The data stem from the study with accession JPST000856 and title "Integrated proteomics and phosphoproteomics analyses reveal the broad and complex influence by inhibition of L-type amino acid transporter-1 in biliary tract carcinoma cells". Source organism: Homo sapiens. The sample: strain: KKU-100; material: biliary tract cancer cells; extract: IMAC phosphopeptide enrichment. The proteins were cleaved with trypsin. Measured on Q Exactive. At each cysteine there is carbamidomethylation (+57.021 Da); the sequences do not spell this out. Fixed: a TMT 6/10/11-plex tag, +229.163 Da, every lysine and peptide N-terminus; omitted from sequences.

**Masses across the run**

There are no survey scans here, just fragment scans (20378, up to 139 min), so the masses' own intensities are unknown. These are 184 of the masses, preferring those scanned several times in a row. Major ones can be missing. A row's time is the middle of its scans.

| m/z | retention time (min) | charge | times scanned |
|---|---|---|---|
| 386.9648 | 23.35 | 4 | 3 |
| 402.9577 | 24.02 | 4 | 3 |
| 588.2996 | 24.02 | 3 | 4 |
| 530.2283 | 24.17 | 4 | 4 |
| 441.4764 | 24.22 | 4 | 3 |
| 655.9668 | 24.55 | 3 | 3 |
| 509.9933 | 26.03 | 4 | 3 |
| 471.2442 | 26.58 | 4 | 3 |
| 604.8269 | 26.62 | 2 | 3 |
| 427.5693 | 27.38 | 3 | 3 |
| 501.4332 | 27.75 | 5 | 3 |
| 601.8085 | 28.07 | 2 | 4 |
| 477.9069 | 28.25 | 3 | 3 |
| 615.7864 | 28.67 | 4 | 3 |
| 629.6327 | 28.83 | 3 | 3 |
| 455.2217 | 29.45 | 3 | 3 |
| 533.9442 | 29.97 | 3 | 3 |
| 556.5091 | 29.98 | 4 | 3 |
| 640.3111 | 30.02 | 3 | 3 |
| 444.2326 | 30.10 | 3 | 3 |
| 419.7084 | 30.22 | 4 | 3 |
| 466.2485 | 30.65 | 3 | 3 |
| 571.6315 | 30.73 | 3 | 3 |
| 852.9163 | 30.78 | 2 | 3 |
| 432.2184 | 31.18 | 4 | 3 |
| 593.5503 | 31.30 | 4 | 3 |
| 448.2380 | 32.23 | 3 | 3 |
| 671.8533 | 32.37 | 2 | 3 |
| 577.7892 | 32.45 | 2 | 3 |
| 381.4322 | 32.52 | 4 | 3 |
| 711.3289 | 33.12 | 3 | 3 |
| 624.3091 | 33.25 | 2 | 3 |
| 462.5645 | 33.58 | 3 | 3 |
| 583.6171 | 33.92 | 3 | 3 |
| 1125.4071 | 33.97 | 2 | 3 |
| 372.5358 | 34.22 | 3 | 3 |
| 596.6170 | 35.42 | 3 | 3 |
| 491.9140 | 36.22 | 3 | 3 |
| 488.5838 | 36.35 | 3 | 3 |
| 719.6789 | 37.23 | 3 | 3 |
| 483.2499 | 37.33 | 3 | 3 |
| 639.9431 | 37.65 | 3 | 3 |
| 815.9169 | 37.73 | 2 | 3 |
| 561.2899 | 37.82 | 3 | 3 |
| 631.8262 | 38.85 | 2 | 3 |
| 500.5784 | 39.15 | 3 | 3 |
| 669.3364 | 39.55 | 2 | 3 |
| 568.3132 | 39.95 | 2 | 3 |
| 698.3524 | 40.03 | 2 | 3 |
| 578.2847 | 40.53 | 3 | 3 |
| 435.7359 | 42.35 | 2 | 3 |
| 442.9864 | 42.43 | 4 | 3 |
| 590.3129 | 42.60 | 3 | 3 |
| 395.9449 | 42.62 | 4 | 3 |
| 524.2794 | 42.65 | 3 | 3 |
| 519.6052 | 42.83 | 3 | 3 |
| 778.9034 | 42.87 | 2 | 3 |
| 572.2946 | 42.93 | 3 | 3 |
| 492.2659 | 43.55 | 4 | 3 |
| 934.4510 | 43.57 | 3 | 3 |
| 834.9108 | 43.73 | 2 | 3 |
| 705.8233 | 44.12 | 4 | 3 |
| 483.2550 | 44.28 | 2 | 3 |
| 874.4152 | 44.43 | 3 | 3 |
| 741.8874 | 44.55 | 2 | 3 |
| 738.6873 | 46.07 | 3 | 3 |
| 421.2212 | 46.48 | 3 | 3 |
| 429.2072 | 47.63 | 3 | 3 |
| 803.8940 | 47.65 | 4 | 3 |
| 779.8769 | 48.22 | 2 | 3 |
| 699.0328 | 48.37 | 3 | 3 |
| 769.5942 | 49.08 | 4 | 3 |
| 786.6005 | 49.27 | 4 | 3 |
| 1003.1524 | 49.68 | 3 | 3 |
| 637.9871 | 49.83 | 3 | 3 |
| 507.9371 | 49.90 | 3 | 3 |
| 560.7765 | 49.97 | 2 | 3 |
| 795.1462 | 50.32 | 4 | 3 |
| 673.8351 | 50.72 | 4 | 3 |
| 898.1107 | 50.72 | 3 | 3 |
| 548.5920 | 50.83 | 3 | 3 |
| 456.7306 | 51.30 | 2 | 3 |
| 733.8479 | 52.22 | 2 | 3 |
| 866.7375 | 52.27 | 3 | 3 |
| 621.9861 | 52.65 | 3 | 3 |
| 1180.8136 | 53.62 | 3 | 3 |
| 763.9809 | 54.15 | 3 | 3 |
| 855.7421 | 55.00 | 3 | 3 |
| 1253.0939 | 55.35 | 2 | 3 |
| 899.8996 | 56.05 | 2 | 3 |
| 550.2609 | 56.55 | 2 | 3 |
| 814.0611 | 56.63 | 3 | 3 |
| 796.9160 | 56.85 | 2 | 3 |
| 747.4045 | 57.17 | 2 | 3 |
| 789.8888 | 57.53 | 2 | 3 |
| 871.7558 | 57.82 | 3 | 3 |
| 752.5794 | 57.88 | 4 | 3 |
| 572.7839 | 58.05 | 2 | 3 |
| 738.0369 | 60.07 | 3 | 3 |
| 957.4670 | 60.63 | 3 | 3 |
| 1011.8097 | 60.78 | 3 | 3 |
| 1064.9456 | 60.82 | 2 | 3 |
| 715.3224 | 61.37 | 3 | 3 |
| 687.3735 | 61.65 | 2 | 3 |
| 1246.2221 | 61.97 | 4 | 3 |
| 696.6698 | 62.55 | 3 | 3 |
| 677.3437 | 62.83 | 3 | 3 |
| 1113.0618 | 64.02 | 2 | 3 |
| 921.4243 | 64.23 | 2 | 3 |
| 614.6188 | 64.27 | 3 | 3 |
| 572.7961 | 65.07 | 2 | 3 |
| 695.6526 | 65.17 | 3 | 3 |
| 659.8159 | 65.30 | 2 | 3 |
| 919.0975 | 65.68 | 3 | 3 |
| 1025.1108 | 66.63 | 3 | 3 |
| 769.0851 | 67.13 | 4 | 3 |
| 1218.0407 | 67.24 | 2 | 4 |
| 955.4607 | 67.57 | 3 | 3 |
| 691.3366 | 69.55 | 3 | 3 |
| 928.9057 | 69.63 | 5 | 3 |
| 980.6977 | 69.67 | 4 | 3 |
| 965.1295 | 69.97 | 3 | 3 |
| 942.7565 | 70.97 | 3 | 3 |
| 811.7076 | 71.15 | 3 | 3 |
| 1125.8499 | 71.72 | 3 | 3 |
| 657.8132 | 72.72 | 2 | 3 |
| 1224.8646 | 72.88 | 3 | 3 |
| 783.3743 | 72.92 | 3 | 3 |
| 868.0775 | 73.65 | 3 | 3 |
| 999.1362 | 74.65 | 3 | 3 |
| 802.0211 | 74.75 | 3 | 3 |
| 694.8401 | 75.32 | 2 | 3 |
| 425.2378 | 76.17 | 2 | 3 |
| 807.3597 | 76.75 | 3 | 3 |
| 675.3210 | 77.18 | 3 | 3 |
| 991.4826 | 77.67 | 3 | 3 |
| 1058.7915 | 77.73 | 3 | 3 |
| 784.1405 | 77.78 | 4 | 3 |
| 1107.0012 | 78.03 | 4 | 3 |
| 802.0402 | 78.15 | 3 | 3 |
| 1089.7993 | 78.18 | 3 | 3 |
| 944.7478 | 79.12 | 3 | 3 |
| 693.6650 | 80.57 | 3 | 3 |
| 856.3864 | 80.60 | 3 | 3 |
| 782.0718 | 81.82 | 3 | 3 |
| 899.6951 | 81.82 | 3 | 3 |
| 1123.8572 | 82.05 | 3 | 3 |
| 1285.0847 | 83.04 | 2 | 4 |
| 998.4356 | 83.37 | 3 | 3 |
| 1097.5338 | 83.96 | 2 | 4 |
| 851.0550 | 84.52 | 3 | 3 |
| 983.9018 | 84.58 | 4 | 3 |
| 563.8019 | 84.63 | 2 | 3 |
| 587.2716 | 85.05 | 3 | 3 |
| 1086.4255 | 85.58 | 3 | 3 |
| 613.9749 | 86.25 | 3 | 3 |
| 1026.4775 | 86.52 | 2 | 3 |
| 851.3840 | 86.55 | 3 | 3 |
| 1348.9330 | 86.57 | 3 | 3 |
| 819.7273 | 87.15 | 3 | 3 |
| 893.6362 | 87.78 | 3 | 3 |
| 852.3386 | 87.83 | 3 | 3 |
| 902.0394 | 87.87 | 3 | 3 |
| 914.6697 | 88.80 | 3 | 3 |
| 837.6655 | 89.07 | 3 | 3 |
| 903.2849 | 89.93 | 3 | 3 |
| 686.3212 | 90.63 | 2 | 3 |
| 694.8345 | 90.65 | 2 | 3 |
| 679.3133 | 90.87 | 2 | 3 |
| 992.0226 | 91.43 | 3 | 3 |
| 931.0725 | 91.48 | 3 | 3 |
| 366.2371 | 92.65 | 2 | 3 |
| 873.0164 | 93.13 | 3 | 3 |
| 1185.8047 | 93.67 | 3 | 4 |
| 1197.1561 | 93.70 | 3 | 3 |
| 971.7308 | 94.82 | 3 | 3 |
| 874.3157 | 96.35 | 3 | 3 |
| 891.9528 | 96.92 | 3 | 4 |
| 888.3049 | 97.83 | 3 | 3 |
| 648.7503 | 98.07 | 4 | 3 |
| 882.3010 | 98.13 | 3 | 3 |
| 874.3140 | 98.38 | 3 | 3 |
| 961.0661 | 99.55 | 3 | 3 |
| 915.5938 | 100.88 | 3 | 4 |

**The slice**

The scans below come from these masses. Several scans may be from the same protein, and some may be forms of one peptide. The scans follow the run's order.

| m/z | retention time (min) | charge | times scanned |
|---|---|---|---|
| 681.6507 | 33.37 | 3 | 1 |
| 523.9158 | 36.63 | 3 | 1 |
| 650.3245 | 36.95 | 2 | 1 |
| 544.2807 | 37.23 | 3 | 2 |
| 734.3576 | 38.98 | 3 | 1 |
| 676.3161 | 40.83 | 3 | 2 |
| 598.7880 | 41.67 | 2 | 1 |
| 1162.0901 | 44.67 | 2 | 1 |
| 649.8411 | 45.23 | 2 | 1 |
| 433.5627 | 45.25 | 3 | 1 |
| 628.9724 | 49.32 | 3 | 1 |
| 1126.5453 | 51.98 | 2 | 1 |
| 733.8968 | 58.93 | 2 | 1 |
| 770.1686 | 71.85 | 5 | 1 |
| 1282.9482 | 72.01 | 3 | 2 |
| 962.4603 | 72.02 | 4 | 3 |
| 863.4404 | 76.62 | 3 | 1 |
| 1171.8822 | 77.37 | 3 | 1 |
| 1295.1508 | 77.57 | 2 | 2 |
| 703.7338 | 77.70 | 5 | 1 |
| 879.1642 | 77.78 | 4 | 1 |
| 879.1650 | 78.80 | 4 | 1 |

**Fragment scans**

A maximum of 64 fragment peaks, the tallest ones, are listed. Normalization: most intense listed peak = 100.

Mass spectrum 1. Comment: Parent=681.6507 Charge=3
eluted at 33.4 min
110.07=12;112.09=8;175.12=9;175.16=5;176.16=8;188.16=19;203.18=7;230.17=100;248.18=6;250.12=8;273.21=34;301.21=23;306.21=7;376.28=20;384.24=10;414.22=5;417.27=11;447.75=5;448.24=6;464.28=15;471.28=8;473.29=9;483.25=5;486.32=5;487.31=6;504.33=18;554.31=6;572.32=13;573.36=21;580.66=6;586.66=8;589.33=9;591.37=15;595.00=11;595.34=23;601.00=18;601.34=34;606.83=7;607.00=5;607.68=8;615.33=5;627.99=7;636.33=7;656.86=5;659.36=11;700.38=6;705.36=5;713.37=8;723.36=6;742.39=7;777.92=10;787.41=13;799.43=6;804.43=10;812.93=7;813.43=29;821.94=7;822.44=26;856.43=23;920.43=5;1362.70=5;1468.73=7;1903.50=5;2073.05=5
Assignments:
376.28,y1+ +K
504.33,y2+ +Q
591.37,y3+ +S
301.21,b1+ +A
448.24,b2+ +M[+15.9949]
636.33,b4+ +ST
723.36,b5+ +S
486.32,y2-H2O+
487.31,y2-NH3+
573.36,y3-H2O+
464.28,y6-H3PO4++
384.24,b2-CH4SO+
471.28,b3-CH4SO+
572.32,b4-CH4SO+
659.36,b5-CH4SO+
787.41,b6-CH4SO+
920.43,b7-H3PO4+
273.21,a1+
112.09,immonium R-NH3
230.17,whole tag
Top candidate: AM[+15.9949]STSQS[+79.9663]PT[+79.9663]RSQK, probability 0.70; alternatively AM[+15.9949]STSQS[+79.9663]PTRS[+79.9663]QK, probability 0.30
Too few site-determining ions to place the modification firmly.
Source protein: Zinc finger protein with KRAB and SCAN domains 8 (ZKSCAN8, Q15776)

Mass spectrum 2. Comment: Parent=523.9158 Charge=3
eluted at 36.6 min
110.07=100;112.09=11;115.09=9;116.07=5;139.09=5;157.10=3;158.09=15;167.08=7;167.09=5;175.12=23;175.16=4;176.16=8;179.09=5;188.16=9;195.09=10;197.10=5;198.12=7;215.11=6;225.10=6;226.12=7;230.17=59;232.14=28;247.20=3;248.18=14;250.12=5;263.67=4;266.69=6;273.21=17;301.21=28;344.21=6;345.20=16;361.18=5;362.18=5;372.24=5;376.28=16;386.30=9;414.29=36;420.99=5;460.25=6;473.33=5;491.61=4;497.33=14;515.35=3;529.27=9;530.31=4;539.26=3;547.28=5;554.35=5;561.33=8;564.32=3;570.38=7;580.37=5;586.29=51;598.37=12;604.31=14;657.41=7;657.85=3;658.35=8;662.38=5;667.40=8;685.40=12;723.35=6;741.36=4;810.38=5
Assignments:
175.12,y1+ +R
232.14,y2+ +G
361.18,y3+ +E
460.25,y4+ +V
547.28,y5+ +S
604.31,y6+ +G
741.36,y7+ +H
301.21,b1+ +A
414.29,b2+ +L
561.33,b3+ +M[+15.9949]
662.38,b4+ +T
158.09,y1-NH3+
215.11,y2-NH3+
529.27,y5-H2O+
586.29,y6-H2O+
723.35,y7-H2O+
362.18,y7-H2O++
810.38,y8-H3PO4+
497.33,b3-CH4SO+
598.37,b4-CH4SO+
273.21,a1+
386.30,a2+
167.09,internal HG-CO
195.09,internal HG
110.07,immonium H
112.09,immonium R-NH3
230.17,whole tag
Top candidate: ALM[+15.9949]TS[+79.9663]HGSVEGR, probability 0.65; alternatively ALM[+15.9949]TSHGS[+79.9663]VEGR, probability 0.30
Too few site-determining ions to place the modification firmly.
Source protein: Protein ECT2 (ECT2, Q9H8V3)

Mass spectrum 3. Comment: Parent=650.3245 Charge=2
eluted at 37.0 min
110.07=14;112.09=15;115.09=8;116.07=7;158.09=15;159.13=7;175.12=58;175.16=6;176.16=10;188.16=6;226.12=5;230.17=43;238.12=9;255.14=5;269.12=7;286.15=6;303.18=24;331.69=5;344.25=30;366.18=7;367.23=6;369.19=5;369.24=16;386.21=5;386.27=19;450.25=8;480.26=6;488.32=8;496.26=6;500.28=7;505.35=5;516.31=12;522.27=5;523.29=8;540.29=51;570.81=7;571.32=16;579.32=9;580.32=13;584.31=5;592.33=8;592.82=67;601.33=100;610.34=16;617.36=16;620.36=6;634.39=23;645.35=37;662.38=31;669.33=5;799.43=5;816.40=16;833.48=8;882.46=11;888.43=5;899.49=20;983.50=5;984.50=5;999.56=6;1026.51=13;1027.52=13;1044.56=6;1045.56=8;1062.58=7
Assignments:
175.12,y1+ +R
303.18,y2+ +Q
386.27,b1+ +R
662.38,b3+ +FE
158.09,y1-NH3+
286.15,y2-NH3+
386.21,y3-H3PO4+
540.29,y5-H3PO4+
669.33,y6-H3PO4+
816.40,y7-H3PO4+
516.31,b2-NH3+
645.35,b3-NH3+
799.43,b5-NH3+
899.49,b6-H3PO4+
450.25,b6-H3PO4++
505.35,a2+
634.39,a3+
601.33,precursor-H3PO4++
112.09,immonium R-NH3
230.17,whole tag
Top candidate: RFEPGT[+79.9663]QR, probability 0.99
Source protein: MOB kinase activator 3C (MOB3C, Q70IA8)

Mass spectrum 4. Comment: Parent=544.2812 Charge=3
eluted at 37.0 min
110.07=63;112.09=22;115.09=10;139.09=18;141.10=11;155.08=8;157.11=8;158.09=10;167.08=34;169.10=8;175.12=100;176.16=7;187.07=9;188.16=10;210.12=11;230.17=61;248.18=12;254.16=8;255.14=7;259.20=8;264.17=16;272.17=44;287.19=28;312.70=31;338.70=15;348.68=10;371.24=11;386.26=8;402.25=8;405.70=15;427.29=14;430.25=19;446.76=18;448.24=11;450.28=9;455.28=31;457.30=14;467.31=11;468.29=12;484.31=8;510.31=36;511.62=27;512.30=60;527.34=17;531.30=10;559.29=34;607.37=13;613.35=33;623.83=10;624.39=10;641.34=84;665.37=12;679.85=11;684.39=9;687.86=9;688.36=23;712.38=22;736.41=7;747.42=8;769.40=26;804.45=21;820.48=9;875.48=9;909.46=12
Assignments:
175.12,y1+ +R
527.34,y4+ +PVR
264.17,y4++
624.39,y5+ +P
312.70,y5++
287.19,b1+ +G
455.28,b3+ +PA
512.30,b4+ +G
641.34,b5+ +E
712.38,b6+ +A
769.40,b7+ +G
157.11,y1-H2O+
158.09,y1-NH3+
510.31,y4-NH3+
607.37,y5-NH3+
446.76,y9-H3PO4++
623.83,y13-H3PO4++
909.46,b9-H3PO4+
259.20,a1+
427.29,a3+
484.31,a4+
613.35,a5+
684.39,a6+
511.62,precursor-H3PO4+++
141.10,internal PA-CO
169.10,internal PA
187.07,internal GE
450.28,internal PPVR
112.09,immonium R-NH3
230.17,whole tag
Top candidate: GPAGEAGAS[+79.9663]PPVRR, probability 0.99
Source protein: Beta-2-syntrophin (SNTB2, Q13425)

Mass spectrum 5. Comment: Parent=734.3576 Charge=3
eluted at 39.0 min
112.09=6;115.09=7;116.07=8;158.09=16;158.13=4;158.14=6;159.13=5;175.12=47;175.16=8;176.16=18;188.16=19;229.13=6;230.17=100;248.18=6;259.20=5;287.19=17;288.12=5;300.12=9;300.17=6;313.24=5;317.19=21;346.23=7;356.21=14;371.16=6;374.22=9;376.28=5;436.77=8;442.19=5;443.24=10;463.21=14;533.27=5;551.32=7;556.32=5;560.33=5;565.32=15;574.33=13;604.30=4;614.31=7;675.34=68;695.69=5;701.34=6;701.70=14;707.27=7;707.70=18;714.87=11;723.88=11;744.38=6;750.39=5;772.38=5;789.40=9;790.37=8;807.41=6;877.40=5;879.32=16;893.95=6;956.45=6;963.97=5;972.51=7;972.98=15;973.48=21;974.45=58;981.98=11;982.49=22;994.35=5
Assignments:
175.12,y1+ +R
317.19,y3+ +AA
533.27,y5+ +SE
604.30,y6+ +A
675.34,y7+ +A
790.37,y8+ +D
877.40,y9+ +S
974.45,y10+ +P
287.19,b1+ +G
374.22,b2+ +S
614.31,b9++
158.09,y1-NH3+
229.13,y2-NH3+
300.17,y3-NH3+
956.45,y10-H2O+
356.21,b2-H2O+
443.24,b3-H3PO4+
701.34,b7-H3PO4+
772.38,b8-H3PO4+
565.32,b9-H3PO4++
714.87,b12-H3PO4++
750.39,b13-H3PO4++
893.95,b16-H3PO4++
259.20,a1+
346.23,a2+
701.70,precursor-H3PO4+++
288.12,internal ASE
300.12,internal PSD
371.16,internal PSDA
442.19,internal PSDAA
112.09,immonium R-NH3
230.17,whole tag
Top candidate: GSS[+79.9663]GGSGAKPSDAASEAAR, probability 0.50; alternatively GSSGGS[+79.9663]GAKPSDAASEAAR, probability 0.35; alternatively GS[+79.9663]SGGSGAKPSDAASEAAR, probability 0.10
Too few site-determining ions to place the modification firmly.
Source protein: Eukaryotic translation initiation factor 4 gamma 1 (EIF4G1, Q04637)

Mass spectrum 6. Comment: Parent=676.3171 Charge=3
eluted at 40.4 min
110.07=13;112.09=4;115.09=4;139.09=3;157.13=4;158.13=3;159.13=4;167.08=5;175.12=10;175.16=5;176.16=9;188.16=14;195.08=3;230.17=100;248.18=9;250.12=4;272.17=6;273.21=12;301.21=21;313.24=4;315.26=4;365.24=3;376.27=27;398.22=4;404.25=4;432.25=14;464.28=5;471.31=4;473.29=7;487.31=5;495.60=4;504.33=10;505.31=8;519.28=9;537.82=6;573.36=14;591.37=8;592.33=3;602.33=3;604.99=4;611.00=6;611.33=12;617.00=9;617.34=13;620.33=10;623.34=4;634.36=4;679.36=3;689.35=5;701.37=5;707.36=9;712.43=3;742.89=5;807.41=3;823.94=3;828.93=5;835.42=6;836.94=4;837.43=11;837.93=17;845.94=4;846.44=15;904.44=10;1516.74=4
Assignments:
376.27,y1+ +K
504.33,y2+ +Q
591.37,y3+ +S
301.21,b1+ +A
432.25,b2+ +M
519.28,b3+ +S
620.33,b4+ +T
707.36,b5+ +S
835.42,b6+ +Q
487.31,y2-NH3+
573.36,y3-H2O+
464.28,y6-H3PO4++
689.35,b5-H2O+
904.44,b7-H3PO4+
273.21,a1+
404.25,a2+
592.33,a4+
679.36,a5+
112.09,immonium R-NH3
230.17,whole tag
Top candidate: AMSTSQS[+79.9663]PT[+79.9663]RSQK, probability 0.80; alternatively AMSTSQS[+79.9663]PTRS[+79.9663]QK, probability 0.15
Too few site-determining ions to place the modification firmly.
Source protein: Zinc finger protein with KRAB and SCAN domains 8 (ZKSCAN8, Q15776)

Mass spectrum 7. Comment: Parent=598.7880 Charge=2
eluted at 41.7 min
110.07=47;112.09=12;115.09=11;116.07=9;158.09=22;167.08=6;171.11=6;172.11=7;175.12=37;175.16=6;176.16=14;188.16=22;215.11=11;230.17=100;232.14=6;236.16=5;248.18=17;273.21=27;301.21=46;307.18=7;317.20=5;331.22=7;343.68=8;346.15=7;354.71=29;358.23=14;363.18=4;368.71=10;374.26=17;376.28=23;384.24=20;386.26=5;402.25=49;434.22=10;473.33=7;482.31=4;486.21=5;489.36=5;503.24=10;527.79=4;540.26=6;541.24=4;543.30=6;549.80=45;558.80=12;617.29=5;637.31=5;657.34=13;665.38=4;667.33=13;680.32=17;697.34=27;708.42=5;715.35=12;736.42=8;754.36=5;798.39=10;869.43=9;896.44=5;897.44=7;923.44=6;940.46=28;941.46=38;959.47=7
Assignments:
175.12,y1+ +R
232.14,y2+ +G
363.18,y3+ +M
434.22,y4+ +A
301.21,b1+ +A
402.25,b2+ +T
158.09,y1-NH3+
215.11,y2-NH3+
346.15,y3-NH3+
503.24,y5-H3PO4+
697.34,y7-H3PO4+
798.39,y8-H3PO4+
384.24,b2-H2O+
665.38,b5-H3PO4+
736.42,b6-H3PO4+
273.21,a1+
374.26,a2+
549.80,precursor-H3PO4++
112.09,immonium R-NH3
230.17,whole tag
Top candidate: ATPPS[+79.9663]AMGR, probability 0.95
Source protein: Period circadian protein homolog 2 (PER2, O15055)

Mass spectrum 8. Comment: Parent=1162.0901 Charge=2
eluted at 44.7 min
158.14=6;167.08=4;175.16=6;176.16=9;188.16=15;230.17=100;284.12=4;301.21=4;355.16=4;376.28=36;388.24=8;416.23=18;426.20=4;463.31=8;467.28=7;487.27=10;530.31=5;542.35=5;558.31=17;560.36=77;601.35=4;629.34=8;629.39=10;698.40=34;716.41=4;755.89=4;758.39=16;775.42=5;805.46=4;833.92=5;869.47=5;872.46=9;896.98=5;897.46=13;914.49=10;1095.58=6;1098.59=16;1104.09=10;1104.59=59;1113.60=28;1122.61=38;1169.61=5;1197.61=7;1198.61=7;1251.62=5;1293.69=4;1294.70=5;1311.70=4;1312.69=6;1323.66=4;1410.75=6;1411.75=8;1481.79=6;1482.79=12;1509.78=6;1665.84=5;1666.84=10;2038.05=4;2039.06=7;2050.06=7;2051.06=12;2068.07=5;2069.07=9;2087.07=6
Assignments:
376.28,y1+ +K
463.31,y2+ +S
560.36,y3+ +P
416.23,b2+ +GE
487.27,b3+ +A
558.31,b4+ +A
758.39,b6+ +AE
914.49,b7+ +R
1197.61,b10+ +PGE
1509.78,b14+
542.35,y3-H2O+
716.41,y5-H3PO4+
897.46,b7-NH3+
1251.62,b11-NH3+
1665.84,b16-H3PO4+
388.24,a2+
530.31,a4+
1169.61,a10+
1481.79,a14+
284.12,internal PGE
355.16,internal PGEA
426.20,internal PGEAA
230.17,whole tag
1198.61,b10+ M+1
1666.84,b16-H3PO4+ M+1
Top candidate: GEAAAERPGEAAVASS[+79.9663]PSK, probability 0.95
Source protein: Myristoylated alanine-rich C-kinase substrate (MARCKS, P29966)

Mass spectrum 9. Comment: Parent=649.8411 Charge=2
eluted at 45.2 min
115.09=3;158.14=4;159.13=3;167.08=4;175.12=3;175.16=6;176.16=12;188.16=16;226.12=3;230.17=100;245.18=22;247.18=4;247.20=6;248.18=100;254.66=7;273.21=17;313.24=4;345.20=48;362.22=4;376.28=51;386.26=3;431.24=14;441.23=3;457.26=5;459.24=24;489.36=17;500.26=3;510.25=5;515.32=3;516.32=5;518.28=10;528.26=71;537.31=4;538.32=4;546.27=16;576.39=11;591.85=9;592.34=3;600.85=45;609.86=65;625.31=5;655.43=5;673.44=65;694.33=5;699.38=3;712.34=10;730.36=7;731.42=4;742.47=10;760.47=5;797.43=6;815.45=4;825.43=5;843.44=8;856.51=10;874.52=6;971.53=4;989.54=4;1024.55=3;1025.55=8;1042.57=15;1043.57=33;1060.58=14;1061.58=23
Assignments:
376.28,y1+ +K
489.36,y2+ +L
576.39,y3+ +S
673.44,y4+ +P
345.20,b1+ +D
459.24,b2+ +N
655.43,y4-H2O+
742.47,y5-H3PO4+
856.51,y6-H3PO4+
441.23,b2-H2O+
528.26,b3-H3PO4+
625.31,b4-H3PO4+
712.34,b5-H3PO4+
825.43,b6-H3PO4+
431.24,a2+
600.85,precursor-H3PO4++
230.17,whole tag
Top candidate: DNS[+79.9663]PSLK, probability 0.99
Source protein: C-Maf-inducing protein (CMIP, Q8IY22)

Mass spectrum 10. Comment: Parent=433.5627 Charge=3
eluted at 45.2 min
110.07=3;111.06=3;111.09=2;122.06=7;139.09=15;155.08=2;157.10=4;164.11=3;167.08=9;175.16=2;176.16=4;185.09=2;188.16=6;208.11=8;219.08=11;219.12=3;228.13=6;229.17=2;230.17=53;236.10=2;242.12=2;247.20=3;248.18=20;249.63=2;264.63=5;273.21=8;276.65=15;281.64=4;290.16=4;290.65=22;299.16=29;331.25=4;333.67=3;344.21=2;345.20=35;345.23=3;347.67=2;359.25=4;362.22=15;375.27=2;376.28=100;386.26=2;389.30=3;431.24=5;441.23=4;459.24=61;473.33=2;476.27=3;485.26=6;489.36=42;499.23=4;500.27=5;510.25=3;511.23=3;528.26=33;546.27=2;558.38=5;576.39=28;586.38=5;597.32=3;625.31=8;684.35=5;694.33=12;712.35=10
Same neutral mass as scan 9, at another charge and at about the same time. Shared peaks include that scan's b1+, b2+, y1+, y2+ and y3+.
Assignments:
376.28,y1+ +K
489.36,y2+ +L
576.39,y3+ +S
345.20,b1+ +D
459.24,b2+ +N
359.25,y1-NH3+
558.38,y3-H2O+
441.23,b2-H2O+
528.26,b3-H3PO4+
625.31,b4-H3PO4+
712.35,b5-H3PO4+
431.24,a2+
157.10,internal PS-CO
167.08,internal PS-H2O
185.09,internal PS
230.17,whole tag
Top candidate: DNS[+79.9663]PSLK, probability 0.98
Source protein: C-Maf-inducing protein (CMIP, Q8IY22)

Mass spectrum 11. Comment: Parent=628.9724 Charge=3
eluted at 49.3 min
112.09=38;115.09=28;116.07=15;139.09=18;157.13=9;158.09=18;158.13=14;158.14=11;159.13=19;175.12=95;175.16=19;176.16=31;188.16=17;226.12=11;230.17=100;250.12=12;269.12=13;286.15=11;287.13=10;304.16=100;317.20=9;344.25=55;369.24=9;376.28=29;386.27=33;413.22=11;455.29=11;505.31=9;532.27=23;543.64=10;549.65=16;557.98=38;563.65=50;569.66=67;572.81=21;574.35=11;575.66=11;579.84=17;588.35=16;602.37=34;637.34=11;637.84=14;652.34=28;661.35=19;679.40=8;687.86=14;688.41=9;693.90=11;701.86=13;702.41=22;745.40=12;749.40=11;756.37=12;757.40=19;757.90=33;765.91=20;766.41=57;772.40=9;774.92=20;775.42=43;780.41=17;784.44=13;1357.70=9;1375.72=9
Assignments:
175.12,y1+ +R
304.16,y2+ +E
532.27,y4+ +VE
386.27,b1+ +R
158.09,y1-NH3+
286.15,y2-H2O+
287.13,y2-NH3+
455.29,b2-H3PO4+
602.37,b3-H3PO4+
112.09,immonium R-NH3
230.17,whole tag
Top candidate: RS[+79.9663]FS[+79.9663]KEVEER, probability 0.99
Source protein: Eukaryotic translation initiation factor 4 gamma 1 (EIF4G1, Q04637)

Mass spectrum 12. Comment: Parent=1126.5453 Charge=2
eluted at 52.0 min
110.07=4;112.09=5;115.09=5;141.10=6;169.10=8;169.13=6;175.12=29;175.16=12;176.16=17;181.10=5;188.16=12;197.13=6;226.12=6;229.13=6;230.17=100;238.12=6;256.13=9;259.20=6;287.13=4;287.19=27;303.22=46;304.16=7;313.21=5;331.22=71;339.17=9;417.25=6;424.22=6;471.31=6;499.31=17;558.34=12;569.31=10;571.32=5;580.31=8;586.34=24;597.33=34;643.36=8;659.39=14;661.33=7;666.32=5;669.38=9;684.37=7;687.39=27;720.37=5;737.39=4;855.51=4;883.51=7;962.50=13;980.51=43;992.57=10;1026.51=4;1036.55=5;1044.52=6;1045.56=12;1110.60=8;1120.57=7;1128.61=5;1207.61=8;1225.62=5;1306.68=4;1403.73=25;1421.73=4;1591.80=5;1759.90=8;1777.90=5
Assignments:
175.12,y1+ +R
304.16,y2+ +E
417.25,y3+ +I
661.33,y5+ +PM[+15.9949]
331.22,b1+ +T
499.31,b3+ +PA
586.34,b4+ +S
687.39,b5+ +T
883.51,b7+ +PV
1128.61,b10+ +SGT
287.13,y2-NH3+
597.33,y5-CH4SO+
669.38,b5-H2O+
1110.60,b10-H2O+
303.22,a1+
471.31,a3+
558.34,a4+
659.39,a5+
855.51,a7+
238.12,internal PAS-H2O
256.13,internal PAS
112.09,immonium R-NH3
230.17,whole tag
Top candidate: TPASTPVSGTPQAS[+79.9663]PM[+15.9949]IER, probability 0.70; alternatively TPASTPVSGT[+79.9663]PQASPM[+15.9949]IER, probability 0.20; alternatively TPASTPVS[+79.9663]GTPQASPM[+15.9949]IER, probability 0.05
Too few site-determining ions to place the modification firmly.
Source protein: BAR/IMD domain-containing adapter protein 2-like 1 (BAIAP2L1, Q9UHR4)

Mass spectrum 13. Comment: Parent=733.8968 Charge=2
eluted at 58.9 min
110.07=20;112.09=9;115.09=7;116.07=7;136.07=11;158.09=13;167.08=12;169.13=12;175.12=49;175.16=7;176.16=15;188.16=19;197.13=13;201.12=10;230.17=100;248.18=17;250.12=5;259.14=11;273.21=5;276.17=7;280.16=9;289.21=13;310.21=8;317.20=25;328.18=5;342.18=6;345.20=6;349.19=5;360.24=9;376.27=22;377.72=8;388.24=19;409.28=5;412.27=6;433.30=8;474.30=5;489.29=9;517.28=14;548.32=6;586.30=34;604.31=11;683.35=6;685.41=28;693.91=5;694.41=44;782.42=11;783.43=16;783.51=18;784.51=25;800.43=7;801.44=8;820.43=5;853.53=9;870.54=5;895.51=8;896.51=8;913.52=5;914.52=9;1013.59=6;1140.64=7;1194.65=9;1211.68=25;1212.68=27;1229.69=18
Assignments:
175.12,y1+ +R
276.17,y2+ +T
474.30,y4+ +VV
783.51,y7+ +PVL
317.20,b1+ +S
388.24,b2+ +A
517.28,b3+ +E
158.09,y1-NH3+
259.14,y2-NH3+
586.30,b4-H3PO4+
683.35,b5-H3PO4+
782.42,b6-H3PO4+
895.51,b7-H3PO4+
289.21,a1+
360.24,a2+
489.29,a3+
310.21,internal PVL
409.28,internal PVLV
112.09,immonium R-NH3
230.17,whole tag
896.51,b7-H3PO4+ M+1
Top candidate: SAES[+79.9663]PVLVVTR, probability 0.99
Source protein: Zinc finger protein 407 (ZNF407, Q9C0G0)

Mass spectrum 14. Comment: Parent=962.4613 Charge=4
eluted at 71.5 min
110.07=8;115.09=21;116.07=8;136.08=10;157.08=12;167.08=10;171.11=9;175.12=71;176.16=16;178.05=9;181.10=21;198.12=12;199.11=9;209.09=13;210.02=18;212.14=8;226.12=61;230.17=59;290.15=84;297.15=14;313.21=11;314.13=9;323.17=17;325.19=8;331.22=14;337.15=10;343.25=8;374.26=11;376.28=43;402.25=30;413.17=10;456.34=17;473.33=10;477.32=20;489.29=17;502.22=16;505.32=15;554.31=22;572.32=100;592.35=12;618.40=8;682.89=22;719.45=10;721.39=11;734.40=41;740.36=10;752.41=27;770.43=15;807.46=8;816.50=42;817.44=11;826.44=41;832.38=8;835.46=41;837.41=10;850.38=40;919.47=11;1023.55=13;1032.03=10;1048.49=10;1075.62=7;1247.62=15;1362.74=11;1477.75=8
Assignments:
175.12,y1+ +R
290.15,y2+ +D
502.22,y4+ +PD
682.89,y12++
826.44,y15++ +GET
919.47,y17++ +AN[+0.9840]
1032.03,y19++ +PQ
331.22,b1+ +T
402.25,b2+ +A
489.29,b3+ +S
740.36,y6-NH3+
1023.55,y9-NH3+
817.44,y15-H2O++
572.32,b4-H3PO4+
770.43,b6-H3PO4+
850.38,b6-H2O+
374.26,a2+
297.15,internal PQA
323.17,internal PPQ
325.19,internal PQV
230.17,whole tag
Top candidate: TAST[+79.9663]PTPPQT[+79.9663]GGGLEPQAN[+0.9840]GETPQVAVIVRPDDR, probability 0.85
Source protein: Eukaryotic translation initiation factor 4 gamma 1 (EIF4G1, Q04637)

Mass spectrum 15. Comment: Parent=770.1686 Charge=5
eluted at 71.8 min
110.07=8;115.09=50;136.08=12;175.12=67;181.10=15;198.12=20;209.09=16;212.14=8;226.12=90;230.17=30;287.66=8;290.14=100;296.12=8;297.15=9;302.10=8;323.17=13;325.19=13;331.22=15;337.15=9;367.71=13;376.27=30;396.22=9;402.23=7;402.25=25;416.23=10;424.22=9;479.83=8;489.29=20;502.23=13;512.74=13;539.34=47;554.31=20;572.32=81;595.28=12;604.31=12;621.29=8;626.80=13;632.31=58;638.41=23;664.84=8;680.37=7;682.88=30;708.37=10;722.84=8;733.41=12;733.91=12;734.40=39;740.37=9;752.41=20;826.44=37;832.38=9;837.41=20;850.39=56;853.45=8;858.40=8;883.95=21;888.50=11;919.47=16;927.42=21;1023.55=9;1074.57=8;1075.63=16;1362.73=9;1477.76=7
Same neutral mass as scan 14, at another charge and at about the same time. A modification may sit on another residue here, which would move the fragments between the two sites. Shared peaks include that scan's b2+, b3+, y1+, y2+, y4+, y12++, y15++ and y17++.
Assignments:
175.12,y1+ +R
290.14,y2+ +D
502.23,y4+ +PD
682.88,y12++
733.41,y13++ +T
826.44,y15++ +GE
883.95,y16++ +N[+0.9840]
919.47,y17++ +A
331.22,b1+ +T
402.25,b2+ +A
489.29,b3+ +S
740.37,y6-NH3+
853.45,y7-NH3+
1023.55,y9-NH3+
572.32,b4-H3PO4+
850.39,b6-H3PO4+
297.15,internal PQA
302.10,internal N[+0.9840]GE
323.17,internal PPQ
325.19,internal PQV
396.22,internal PQVA
424.22,internal PPQT
230.17,whole tag
733.91,y13++ M+1
Top candidate: TAST[+79.9663]PT[+79.9663]PPQTGGGLEPQAN[+0.9840]GETPQVAVIVRPDDR, probability 0.90
Source protein: Eukaryotic translation initiation factor 4 gamma 1 (EIF4G1, Q04637)

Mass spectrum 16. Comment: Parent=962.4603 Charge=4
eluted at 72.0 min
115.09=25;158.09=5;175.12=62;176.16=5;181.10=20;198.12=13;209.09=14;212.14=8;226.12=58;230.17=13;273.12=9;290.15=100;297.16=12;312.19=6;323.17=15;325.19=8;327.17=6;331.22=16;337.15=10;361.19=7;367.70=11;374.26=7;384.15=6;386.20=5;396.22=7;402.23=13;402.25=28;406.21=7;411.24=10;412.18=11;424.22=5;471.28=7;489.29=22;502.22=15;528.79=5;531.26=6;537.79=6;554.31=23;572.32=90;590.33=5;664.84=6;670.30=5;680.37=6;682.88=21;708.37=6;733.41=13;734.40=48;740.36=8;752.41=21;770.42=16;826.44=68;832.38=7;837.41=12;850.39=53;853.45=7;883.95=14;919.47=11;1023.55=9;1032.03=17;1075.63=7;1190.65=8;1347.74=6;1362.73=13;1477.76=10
Same precursor as scan 14. A modification may sit on another residue here, which would move the fragments between the two sites. Recurring here: scan 14's b3+, y1+, y2+, y4+, y12++, y15++, y17++ and y19++.
Assignments:
175.12,y1+ +R
290.15,y2+ +D
502.22,y4+ +PD
682.88,y12++
733.41,y13++ +T
826.44,y15++ +GE
883.95,y16++ +N[+0.9840]
919.47,y17++ +A
1032.03,y19++ +PQ
331.22,b1+ +T
402.25,b2+ +A
489.29,b3+ +S
590.33,b4+ +T
158.09,y1-NH3+
273.12,y2-NH3+
740.36,y6-NH3+
853.45,y7-NH3+
1023.55,y9-NH3+
1347.74,y12-NH3+
471.28,b3-H2O+
572.32,b4-H2O+
770.42,b6-H3PO4+
850.39,b6-H2O+
374.26,a2+
198.12,internal PQ-CO
226.12,internal PQ
297.16,internal PQA
323.17,internal PPQ
325.19,internal PQV
327.17,internal TPQ
396.22,internal PQVA
412.18,internal PQAN[+0.9840]
230.17,whole tag
Top candidate: TASTPT[+79.9663]PPQT[+79.9663]GGGLEPQAN[+0.9840]GETPQVAVIVRPDDR, probability 0.90
Source protein: Eukaryotic translation initiation factor 4 gamma 1 (EIF4G1, Q04637)

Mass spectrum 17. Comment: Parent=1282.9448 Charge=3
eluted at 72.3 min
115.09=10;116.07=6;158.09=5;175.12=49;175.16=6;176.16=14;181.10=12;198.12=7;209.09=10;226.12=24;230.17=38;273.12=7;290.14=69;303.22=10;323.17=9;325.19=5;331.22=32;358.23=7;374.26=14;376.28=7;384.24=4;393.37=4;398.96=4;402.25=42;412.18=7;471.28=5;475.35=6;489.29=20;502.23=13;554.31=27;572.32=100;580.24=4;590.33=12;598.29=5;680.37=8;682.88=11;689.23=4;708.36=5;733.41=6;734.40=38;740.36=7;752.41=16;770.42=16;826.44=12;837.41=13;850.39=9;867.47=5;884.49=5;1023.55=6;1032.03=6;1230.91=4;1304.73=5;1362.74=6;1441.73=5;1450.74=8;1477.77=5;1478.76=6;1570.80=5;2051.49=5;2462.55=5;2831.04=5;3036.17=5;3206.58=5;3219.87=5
Same neutral mass as scan 16, at another charge and at about the same time. The peaks in common include scan 16's b4+, y1+, y2+, y4+, y12++, y13++, y15++ and y19++.
Assignments:
175.12,y1+ +R
290.14,y2+ +D
502.23,y4+ +PD
682.88,y12++
733.41,y13++ +T
826.44,y15++ +GE
1032.03,y19++
331.22,b1+ +T
402.25,b2+ +A
489.29,b3+ +S
590.33,b4+ +T
158.09,y1-NH3+
273.12,y2-NH3+
384.24,b2-H2O+
471.28,b3-H2O+
572.32,b4-H2O+
770.42,b6-H3PO4+
850.39,b6-H2O+
867.47,b7-H3PO4+
303.22,a1+
374.26,a2+
198.12,internal PQ-CO
226.12,internal PQ
323.17,internal PPQ
325.19,internal PQV
412.18,internal PQAN[+0.9840]
230.17,whole tag
Top candidate: TASTPT[+79.9663]PPQT[+79.9663]GGGLEPQAN[+0.9840]GETPQVAVIVRPDDR, probability 0.85
Source protein: Eukaryotic translation initiation factor 4 gamma 1 (EIF4G1, Q04637)

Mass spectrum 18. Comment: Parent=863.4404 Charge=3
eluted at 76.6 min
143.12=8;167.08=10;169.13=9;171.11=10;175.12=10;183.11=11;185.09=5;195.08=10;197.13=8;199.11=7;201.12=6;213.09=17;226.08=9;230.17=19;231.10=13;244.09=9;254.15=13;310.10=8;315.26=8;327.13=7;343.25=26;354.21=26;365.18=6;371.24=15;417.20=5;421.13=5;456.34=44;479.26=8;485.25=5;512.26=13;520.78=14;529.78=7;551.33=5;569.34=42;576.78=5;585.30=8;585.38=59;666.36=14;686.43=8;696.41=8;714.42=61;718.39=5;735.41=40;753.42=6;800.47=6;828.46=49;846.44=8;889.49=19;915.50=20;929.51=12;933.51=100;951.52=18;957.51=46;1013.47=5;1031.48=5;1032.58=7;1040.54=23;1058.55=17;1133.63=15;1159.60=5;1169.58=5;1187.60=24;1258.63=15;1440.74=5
Assignments:
175.12,y1+ +R
371.24,y3+ +PV
569.34,y5+ +PT
417.20,y7++ +PS[+79.9663]
1031.48,y9+ +PT
343.25,b1+ +L
456.34,b2+ +L
585.38,b3+ +E
714.42,b4+ +E
828.46,b5+ +N
957.51,b6+ +E
1058.55,b7+ +T
1187.60,b8+ +E
1258.63,b9+ +A
354.21,y3-NH3+
551.33,y5-H2O+
735.41,y7-H3PO4+
933.51,y9-H3PO4+
1013.47,y9-H2O+
1032.58,y10-H3PO4+
1133.63,y11-H3PO4+
696.41,b4-H2O+
1040.54,b7-H2O+
1169.58,b8-H2O+
1440.74,b11-H2O+
315.26,a1+
686.43,a4+
800.47,a5+
929.51,a6+
1159.60,a8+
143.12,internal AV-CO
169.13,internal VP-CO
171.11,internal AV
183.11,internal VT-H2O
197.13,internal VP
199.11,internal PT
201.12,internal VT
213.09,internal ET-H2O
226.08,internal EN-H2O
231.10,internal ET
244.09,internal EN
230.17,whole tag
Top candidate: LLEENETEAVTVPTPS[+79.9663]PTPVR, probability 0.95
Source protein: BAR/IMD domain-containing adapter protein 2-like 1 (BAIAP2L1, Q9UHR4)

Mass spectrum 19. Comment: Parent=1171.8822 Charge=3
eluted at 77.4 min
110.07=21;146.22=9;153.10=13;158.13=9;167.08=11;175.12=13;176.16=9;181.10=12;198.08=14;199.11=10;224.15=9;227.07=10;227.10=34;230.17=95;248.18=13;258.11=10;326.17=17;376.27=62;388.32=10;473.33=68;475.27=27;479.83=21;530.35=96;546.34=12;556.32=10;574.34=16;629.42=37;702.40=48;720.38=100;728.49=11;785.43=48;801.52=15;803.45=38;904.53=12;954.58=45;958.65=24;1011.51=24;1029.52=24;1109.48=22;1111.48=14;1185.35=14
Assignments:
376.27,y1+ +K
473.33,y2+ +P
530.35,y3+ +G
629.42,y4+ +V
728.49,y5+ +V
954.58,y7+ +PE
475.27,b3+ +TGS
574.34,b4+ +V
702.40,b5+ +Q
803.45,b6+ +T
785.43,b6-H2O+
546.34,a4+
181.10,internal TP-H2O
199.11,internal TP
227.10,internal PE
258.11,internal DAA
326.17,internal PDL
230.17,whole tag
Top candidate: TGSVQTPPDLES[+79.9663]S[+79.9663]EEVDAAEGAPEVVGPK, probability 0.75; alternatively TGSVQT[+79.9663]PPDLES[+79.9663]SEEVDAAEGAPEVVGPK, probability 0.05; alternatively TGSVQT[+79.9663]PPDLESS[+79.9663]EEVDAAEGAPEVVGPK, probability 0.05
Too few site-determining ions to place the modification firmly.
Source protein: Protein ITPRID2 (ITPRID2, P28290)

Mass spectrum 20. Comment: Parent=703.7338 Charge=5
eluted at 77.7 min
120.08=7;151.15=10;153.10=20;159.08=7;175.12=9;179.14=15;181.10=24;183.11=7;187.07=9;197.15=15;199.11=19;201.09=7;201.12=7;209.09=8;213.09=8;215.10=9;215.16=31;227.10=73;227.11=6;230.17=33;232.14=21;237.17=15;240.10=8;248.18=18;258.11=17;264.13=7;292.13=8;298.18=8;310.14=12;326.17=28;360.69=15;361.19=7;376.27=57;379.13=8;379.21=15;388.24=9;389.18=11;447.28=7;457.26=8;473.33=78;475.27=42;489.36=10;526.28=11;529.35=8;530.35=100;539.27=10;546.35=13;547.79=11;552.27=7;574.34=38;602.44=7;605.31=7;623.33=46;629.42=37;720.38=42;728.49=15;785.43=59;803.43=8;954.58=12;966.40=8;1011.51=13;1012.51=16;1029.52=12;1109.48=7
Assignments:
376.27,y1+ +K
473.33,y2+ +P
237.17,y2++
530.35,y3+ +G
629.42,y4+ +V
728.49,y5+ +V
954.58,y7+ +PE
388.24,b2+ +TG
475.27,b3+ +S
574.34,b4+ +V
457.26,b3-H2O+
785.43,b6-H3PO4+
447.28,a3+
546.35,a4+
258.11,internal DAA
310.14,internal PPD
326.17,internal PDL
552.27,internal PPDLE
230.17,whole tag
Top candidate: TGSVQT[+79.9663]PPDLES[+79.9663]SEEVDAAEGAPEVVGPK isolated at M+1, probability 0.45; alternatively TGSVQT[+79.9663]PPDLESS[+79.9663]EEVDAAEGAPEVVGPK isolated at M+1, probability 0.40
Too few site-determining ions to place the modification firmly.
Source protein: Protein ITPRID2 (ITPRID2, P28290)

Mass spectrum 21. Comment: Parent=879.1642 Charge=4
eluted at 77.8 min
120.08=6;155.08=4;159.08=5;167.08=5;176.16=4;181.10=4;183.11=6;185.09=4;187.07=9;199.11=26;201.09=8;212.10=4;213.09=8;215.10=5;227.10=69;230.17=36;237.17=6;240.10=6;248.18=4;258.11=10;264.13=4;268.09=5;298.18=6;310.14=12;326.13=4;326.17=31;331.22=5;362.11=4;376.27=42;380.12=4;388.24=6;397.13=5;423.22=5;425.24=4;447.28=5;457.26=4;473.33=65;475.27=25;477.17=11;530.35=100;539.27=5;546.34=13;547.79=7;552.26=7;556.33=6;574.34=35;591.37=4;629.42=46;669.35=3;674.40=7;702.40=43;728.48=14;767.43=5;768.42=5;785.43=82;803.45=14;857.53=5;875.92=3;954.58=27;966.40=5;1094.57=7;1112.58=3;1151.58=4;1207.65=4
Assignments:
376.27,y1+ +K
473.33,y2+ +P
237.17,y2++
530.35,y3+ +G
629.42,y4+ +V
728.48,y5+ +V
857.53,y6+ +E
954.58,y7+ +P
331.22,b1+ +T
388.24,b2+ +G
475.27,b3+ +S
574.34,b4+ +V
702.40,b5+ +Q
457.26,b3-H2O+
556.33,b4-H2O+
785.43,b6-H3PO4+
1094.57,b9-H3PO4+
1207.65,b10-H3PO4+
447.28,a3+
546.34,a4+
674.40,a5+
155.08,internal GP
159.08,internal DA-CO
185.09,internal PD-CO
187.07,internal DA
199.11,internal PE-CO
201.09,internal AE
213.09,internal PD
215.10,internal VD
227.10,internal PE
258.11,internal DAA
310.14,internal PPD
326.17,internal PDL
423.22,internal PPDL
425.24,internal PEVV
552.26,internal PPDLE
230.17,whole tag
Top candidate: TGSVQT[+79.9663]PPDLES[+79.9663]SEEVDAAEGAPEVVGPK, probability 0.45; alternatively TGSVQT[+79.9663]PPDLESS[+79.9663]EEVDAAEGAPEVVGPK, probability 0.40; alternatively TGSVQTPPDLES[+79.9663]S[+79.9663]EEVDAAEGAPEVVGPK, probability 0.15
Too few site-determining ions to place the modification firmly.
Source protein: Protein ITPRID2 (ITPRID2, P28290)

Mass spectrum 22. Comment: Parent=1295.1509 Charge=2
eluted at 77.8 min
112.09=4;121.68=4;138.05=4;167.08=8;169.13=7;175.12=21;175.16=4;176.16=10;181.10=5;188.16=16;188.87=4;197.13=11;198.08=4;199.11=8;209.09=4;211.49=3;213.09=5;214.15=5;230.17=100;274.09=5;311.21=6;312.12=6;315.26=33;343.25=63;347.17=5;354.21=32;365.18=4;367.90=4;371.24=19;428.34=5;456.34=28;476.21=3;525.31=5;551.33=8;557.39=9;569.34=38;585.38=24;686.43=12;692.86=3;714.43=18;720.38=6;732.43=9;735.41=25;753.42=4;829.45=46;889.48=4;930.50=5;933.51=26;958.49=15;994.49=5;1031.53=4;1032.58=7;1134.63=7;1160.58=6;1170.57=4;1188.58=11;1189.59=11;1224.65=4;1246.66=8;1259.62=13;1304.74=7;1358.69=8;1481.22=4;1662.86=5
Compared with scan 18, this peptide measures about 0.99 Da heavier. The peaks in common include that scan's b1+, b2+, b3+, b4+, y1+, y3+ and y5+. Shifted by that mass: scan 18's b5+ to 829.45, b6+ to 958.49.
Assignments:
175.12,y1+ +R
371.24,y3+ +PV
569.34,y5+ +PT
753.42,y7+ +PS
343.25,b1+ +L
456.34,b2+ +L
585.38,b3+ +E
714.43,b4+ +E
829.45,b5+ +N[+0.9840]
958.49,b6+ +E
354.21,y3-NH3+
551.33,y5-H2O+
735.41,y7-H2O+
933.51,y9-H2O+
1032.58,y10-H2O+
1662.86,y16-H3PO4+
1170.57,b8-H3PO4+
315.26,a1+
428.34,a2+
557.39,a3+
686.43,a4+
930.50,a6+
169.13,internal VP-CO
181.10,internal PT-H2O
197.13,internal VP
199.11,internal PT
112.09,immonium R-NH3
230.17,whole tag
Top candidate: LLEEN[+0.9840]ET[+79.9663]EAVTVPTPSPTPVR, probability 0.90
Source protein: BAR/IMD domain-containing adapter protein 2-like 1 (BAIAP2L1, Q9UHR4)

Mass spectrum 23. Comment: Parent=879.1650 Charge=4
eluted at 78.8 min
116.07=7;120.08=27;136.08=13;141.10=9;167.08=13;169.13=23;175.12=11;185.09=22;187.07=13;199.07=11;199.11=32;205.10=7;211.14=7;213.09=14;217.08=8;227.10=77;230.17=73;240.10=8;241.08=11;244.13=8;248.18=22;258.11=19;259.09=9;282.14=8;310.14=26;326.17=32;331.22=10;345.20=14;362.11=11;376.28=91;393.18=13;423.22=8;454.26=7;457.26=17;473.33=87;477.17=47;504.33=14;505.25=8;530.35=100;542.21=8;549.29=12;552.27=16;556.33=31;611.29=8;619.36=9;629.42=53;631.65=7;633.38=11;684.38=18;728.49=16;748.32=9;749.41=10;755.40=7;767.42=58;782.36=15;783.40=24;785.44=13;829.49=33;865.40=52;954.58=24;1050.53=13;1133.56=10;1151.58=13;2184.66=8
Assignments:
376.28,y1+ +K
473.33,y2+ +P
530.35,y3+ +G
629.42,y4+ +V
728.49,y5+ +V
954.58,y7+ +PE
331.22,b1+ +T
782.36,b5+
457.26,b3-H3PO4+
556.33,b4-H3PO4+
684.38,b5-H3PO4+
865.40,b6-H3PO4+
258.11,internal DAA
310.14,internal PPD
326.17,internal PDL
423.22,internal PPDL
552.27,internal PPDLE
230.17,whole tag
Top candidate: TGS[+79.9663]VQT[+79.9663]PPDLESSEEVDAAEGAPEVVGPK, probability 0.60; alternatively TGS[+79.9663]VQTPPDLES[+79.9663]SEEVDAAEGAPEVVGPK, probability 0.15; alternatively TGS[+79.9663]VQTPPDLESS[+79.9663]EEVDAAEGAPEVVGPK, probability 0.15
Too few site-determining ions to place the modification firmly.
Source protein: Protein ITPRID2 (ITPRID2, P28290)

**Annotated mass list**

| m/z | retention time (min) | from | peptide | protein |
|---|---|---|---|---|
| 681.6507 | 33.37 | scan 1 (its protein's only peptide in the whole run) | AM[+15.9949]STSQS[+79.9663]PT[+79.9663]RSQK (site uncertain) | ZKSCAN8 (rests on one peptide) |
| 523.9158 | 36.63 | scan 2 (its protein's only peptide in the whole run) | ALM[+15.9949]TS[+79.9663]HGSVEGR (site uncertain) | ECT2 (rests on one peptide) |
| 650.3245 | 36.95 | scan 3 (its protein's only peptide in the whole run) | RFEPGT[+79.9663]QR | MOB3C (rests on one peptide) |
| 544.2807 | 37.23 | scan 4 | GPAGEAGAS[+79.9663]PPVRR | SNTB2 |
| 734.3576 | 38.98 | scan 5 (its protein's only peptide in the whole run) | GSS[+79.9663]GGSGAKPSDAASEAAR (site uncertain) | EIF4G1 (rests on one peptide) |
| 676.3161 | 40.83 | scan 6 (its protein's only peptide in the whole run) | AMSTSQS[+79.9663]PT[+79.9663]RSQK (site uncertain) | ZKSCAN8 (rests on one peptide) |
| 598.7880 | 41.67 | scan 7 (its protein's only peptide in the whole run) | ATPPS[+79.9663]AMGR | PER2 (rests on one peptide) |
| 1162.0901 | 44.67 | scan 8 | GEAAAERPGEAAVASS[+79.9663]PSK | MARCKS |
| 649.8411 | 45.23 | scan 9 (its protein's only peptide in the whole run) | DNS[+79.9663]PSLK | CMIP (rests on one peptide) |
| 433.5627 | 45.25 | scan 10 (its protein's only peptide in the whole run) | DNS[+79.9663]PSLK | CMIP (rests on one peptide) |
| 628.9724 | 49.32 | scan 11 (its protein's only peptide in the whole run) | RS[+79.9663]FS[+79.9663]KEVEER | EIF4G1 (rests on one peptide) |
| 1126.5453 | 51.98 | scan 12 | TPASTPVSGTPQAS[+79.9663]PM[+15.9949]IER (site uncertain) | BAIAP2L1 |
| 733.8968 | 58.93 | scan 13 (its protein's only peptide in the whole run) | SAES[+79.9663]PVLVVTR | ZNF407 (rests on one peptide) |
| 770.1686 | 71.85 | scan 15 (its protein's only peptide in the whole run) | TAST[+79.9663]PT[+79.9663]PPQTGGGLEPQAN[+0.9840]GETPQVAVIVRPDDR | EIF4G1 (rests on one peptide) |
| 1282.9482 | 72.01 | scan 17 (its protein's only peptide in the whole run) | TASTPT[+79.9663]PPQT[+79.9663]GGGLEPQAN[+0.9840]GETPQVAVIVRPDDR | EIF4G1 (rests on one peptide) |
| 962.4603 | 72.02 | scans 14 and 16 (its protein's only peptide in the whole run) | TASTPT[+79.9663]PPQT[+79.9663]GGGLEPQAN[+0.9840]GETPQVAVIVRPDDR | EIF4G1 (rests on one peptide) |
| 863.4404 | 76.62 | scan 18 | LLEENETEAVTVPTPS[+79.9663]PTPVR | BAIAP2L1 |
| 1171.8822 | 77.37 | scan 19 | TGSVQTPPDLES[+79.9663]S[+79.9663]EEVDAAEGAPEVVGPK (site uncertain) | ITPRID2 |
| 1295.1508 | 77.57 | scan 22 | LLEEN[+0.9840]ET[+79.9663]EAVTVPTPSPTPVR | BAIAP2L1 |
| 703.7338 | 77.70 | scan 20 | TGSVQT[+79.9663]PPDLES[+79.9663]SEEVDAAEGAPEVVGPK isolated at M+1 (site uncertain) | ITPRID2 |
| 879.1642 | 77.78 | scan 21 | TGSVQT[+79.9663]PPDLES[+79.9663]SEEVDAAEGAPEVVGPK (site uncertain) | ITPRID2 |
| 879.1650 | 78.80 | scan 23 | TGS[+79.9663]VQT[+79.9663]PPDLESSEEVDAAEGAPEVVGPK (site uncertain) | ITPRID2 |

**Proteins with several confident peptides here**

- Scans 5, 11, 14, 15, 16 and 17: 3 peptides of Eukaryotic translation initiation factor 4 gamma 1 (EIF4G1, Q04637). These scans cover residues 202-235, 1096-1114 and 1184-1193 of its 1599 residues.
- Scans 12, 18 and 22: 2 peptides of BAR/IMD domain-containing adapter protein 2-like 1 (BAIAP2L1, Q9UHR4). These scans cover residues 248-266 and 399-419 of its 511 residues.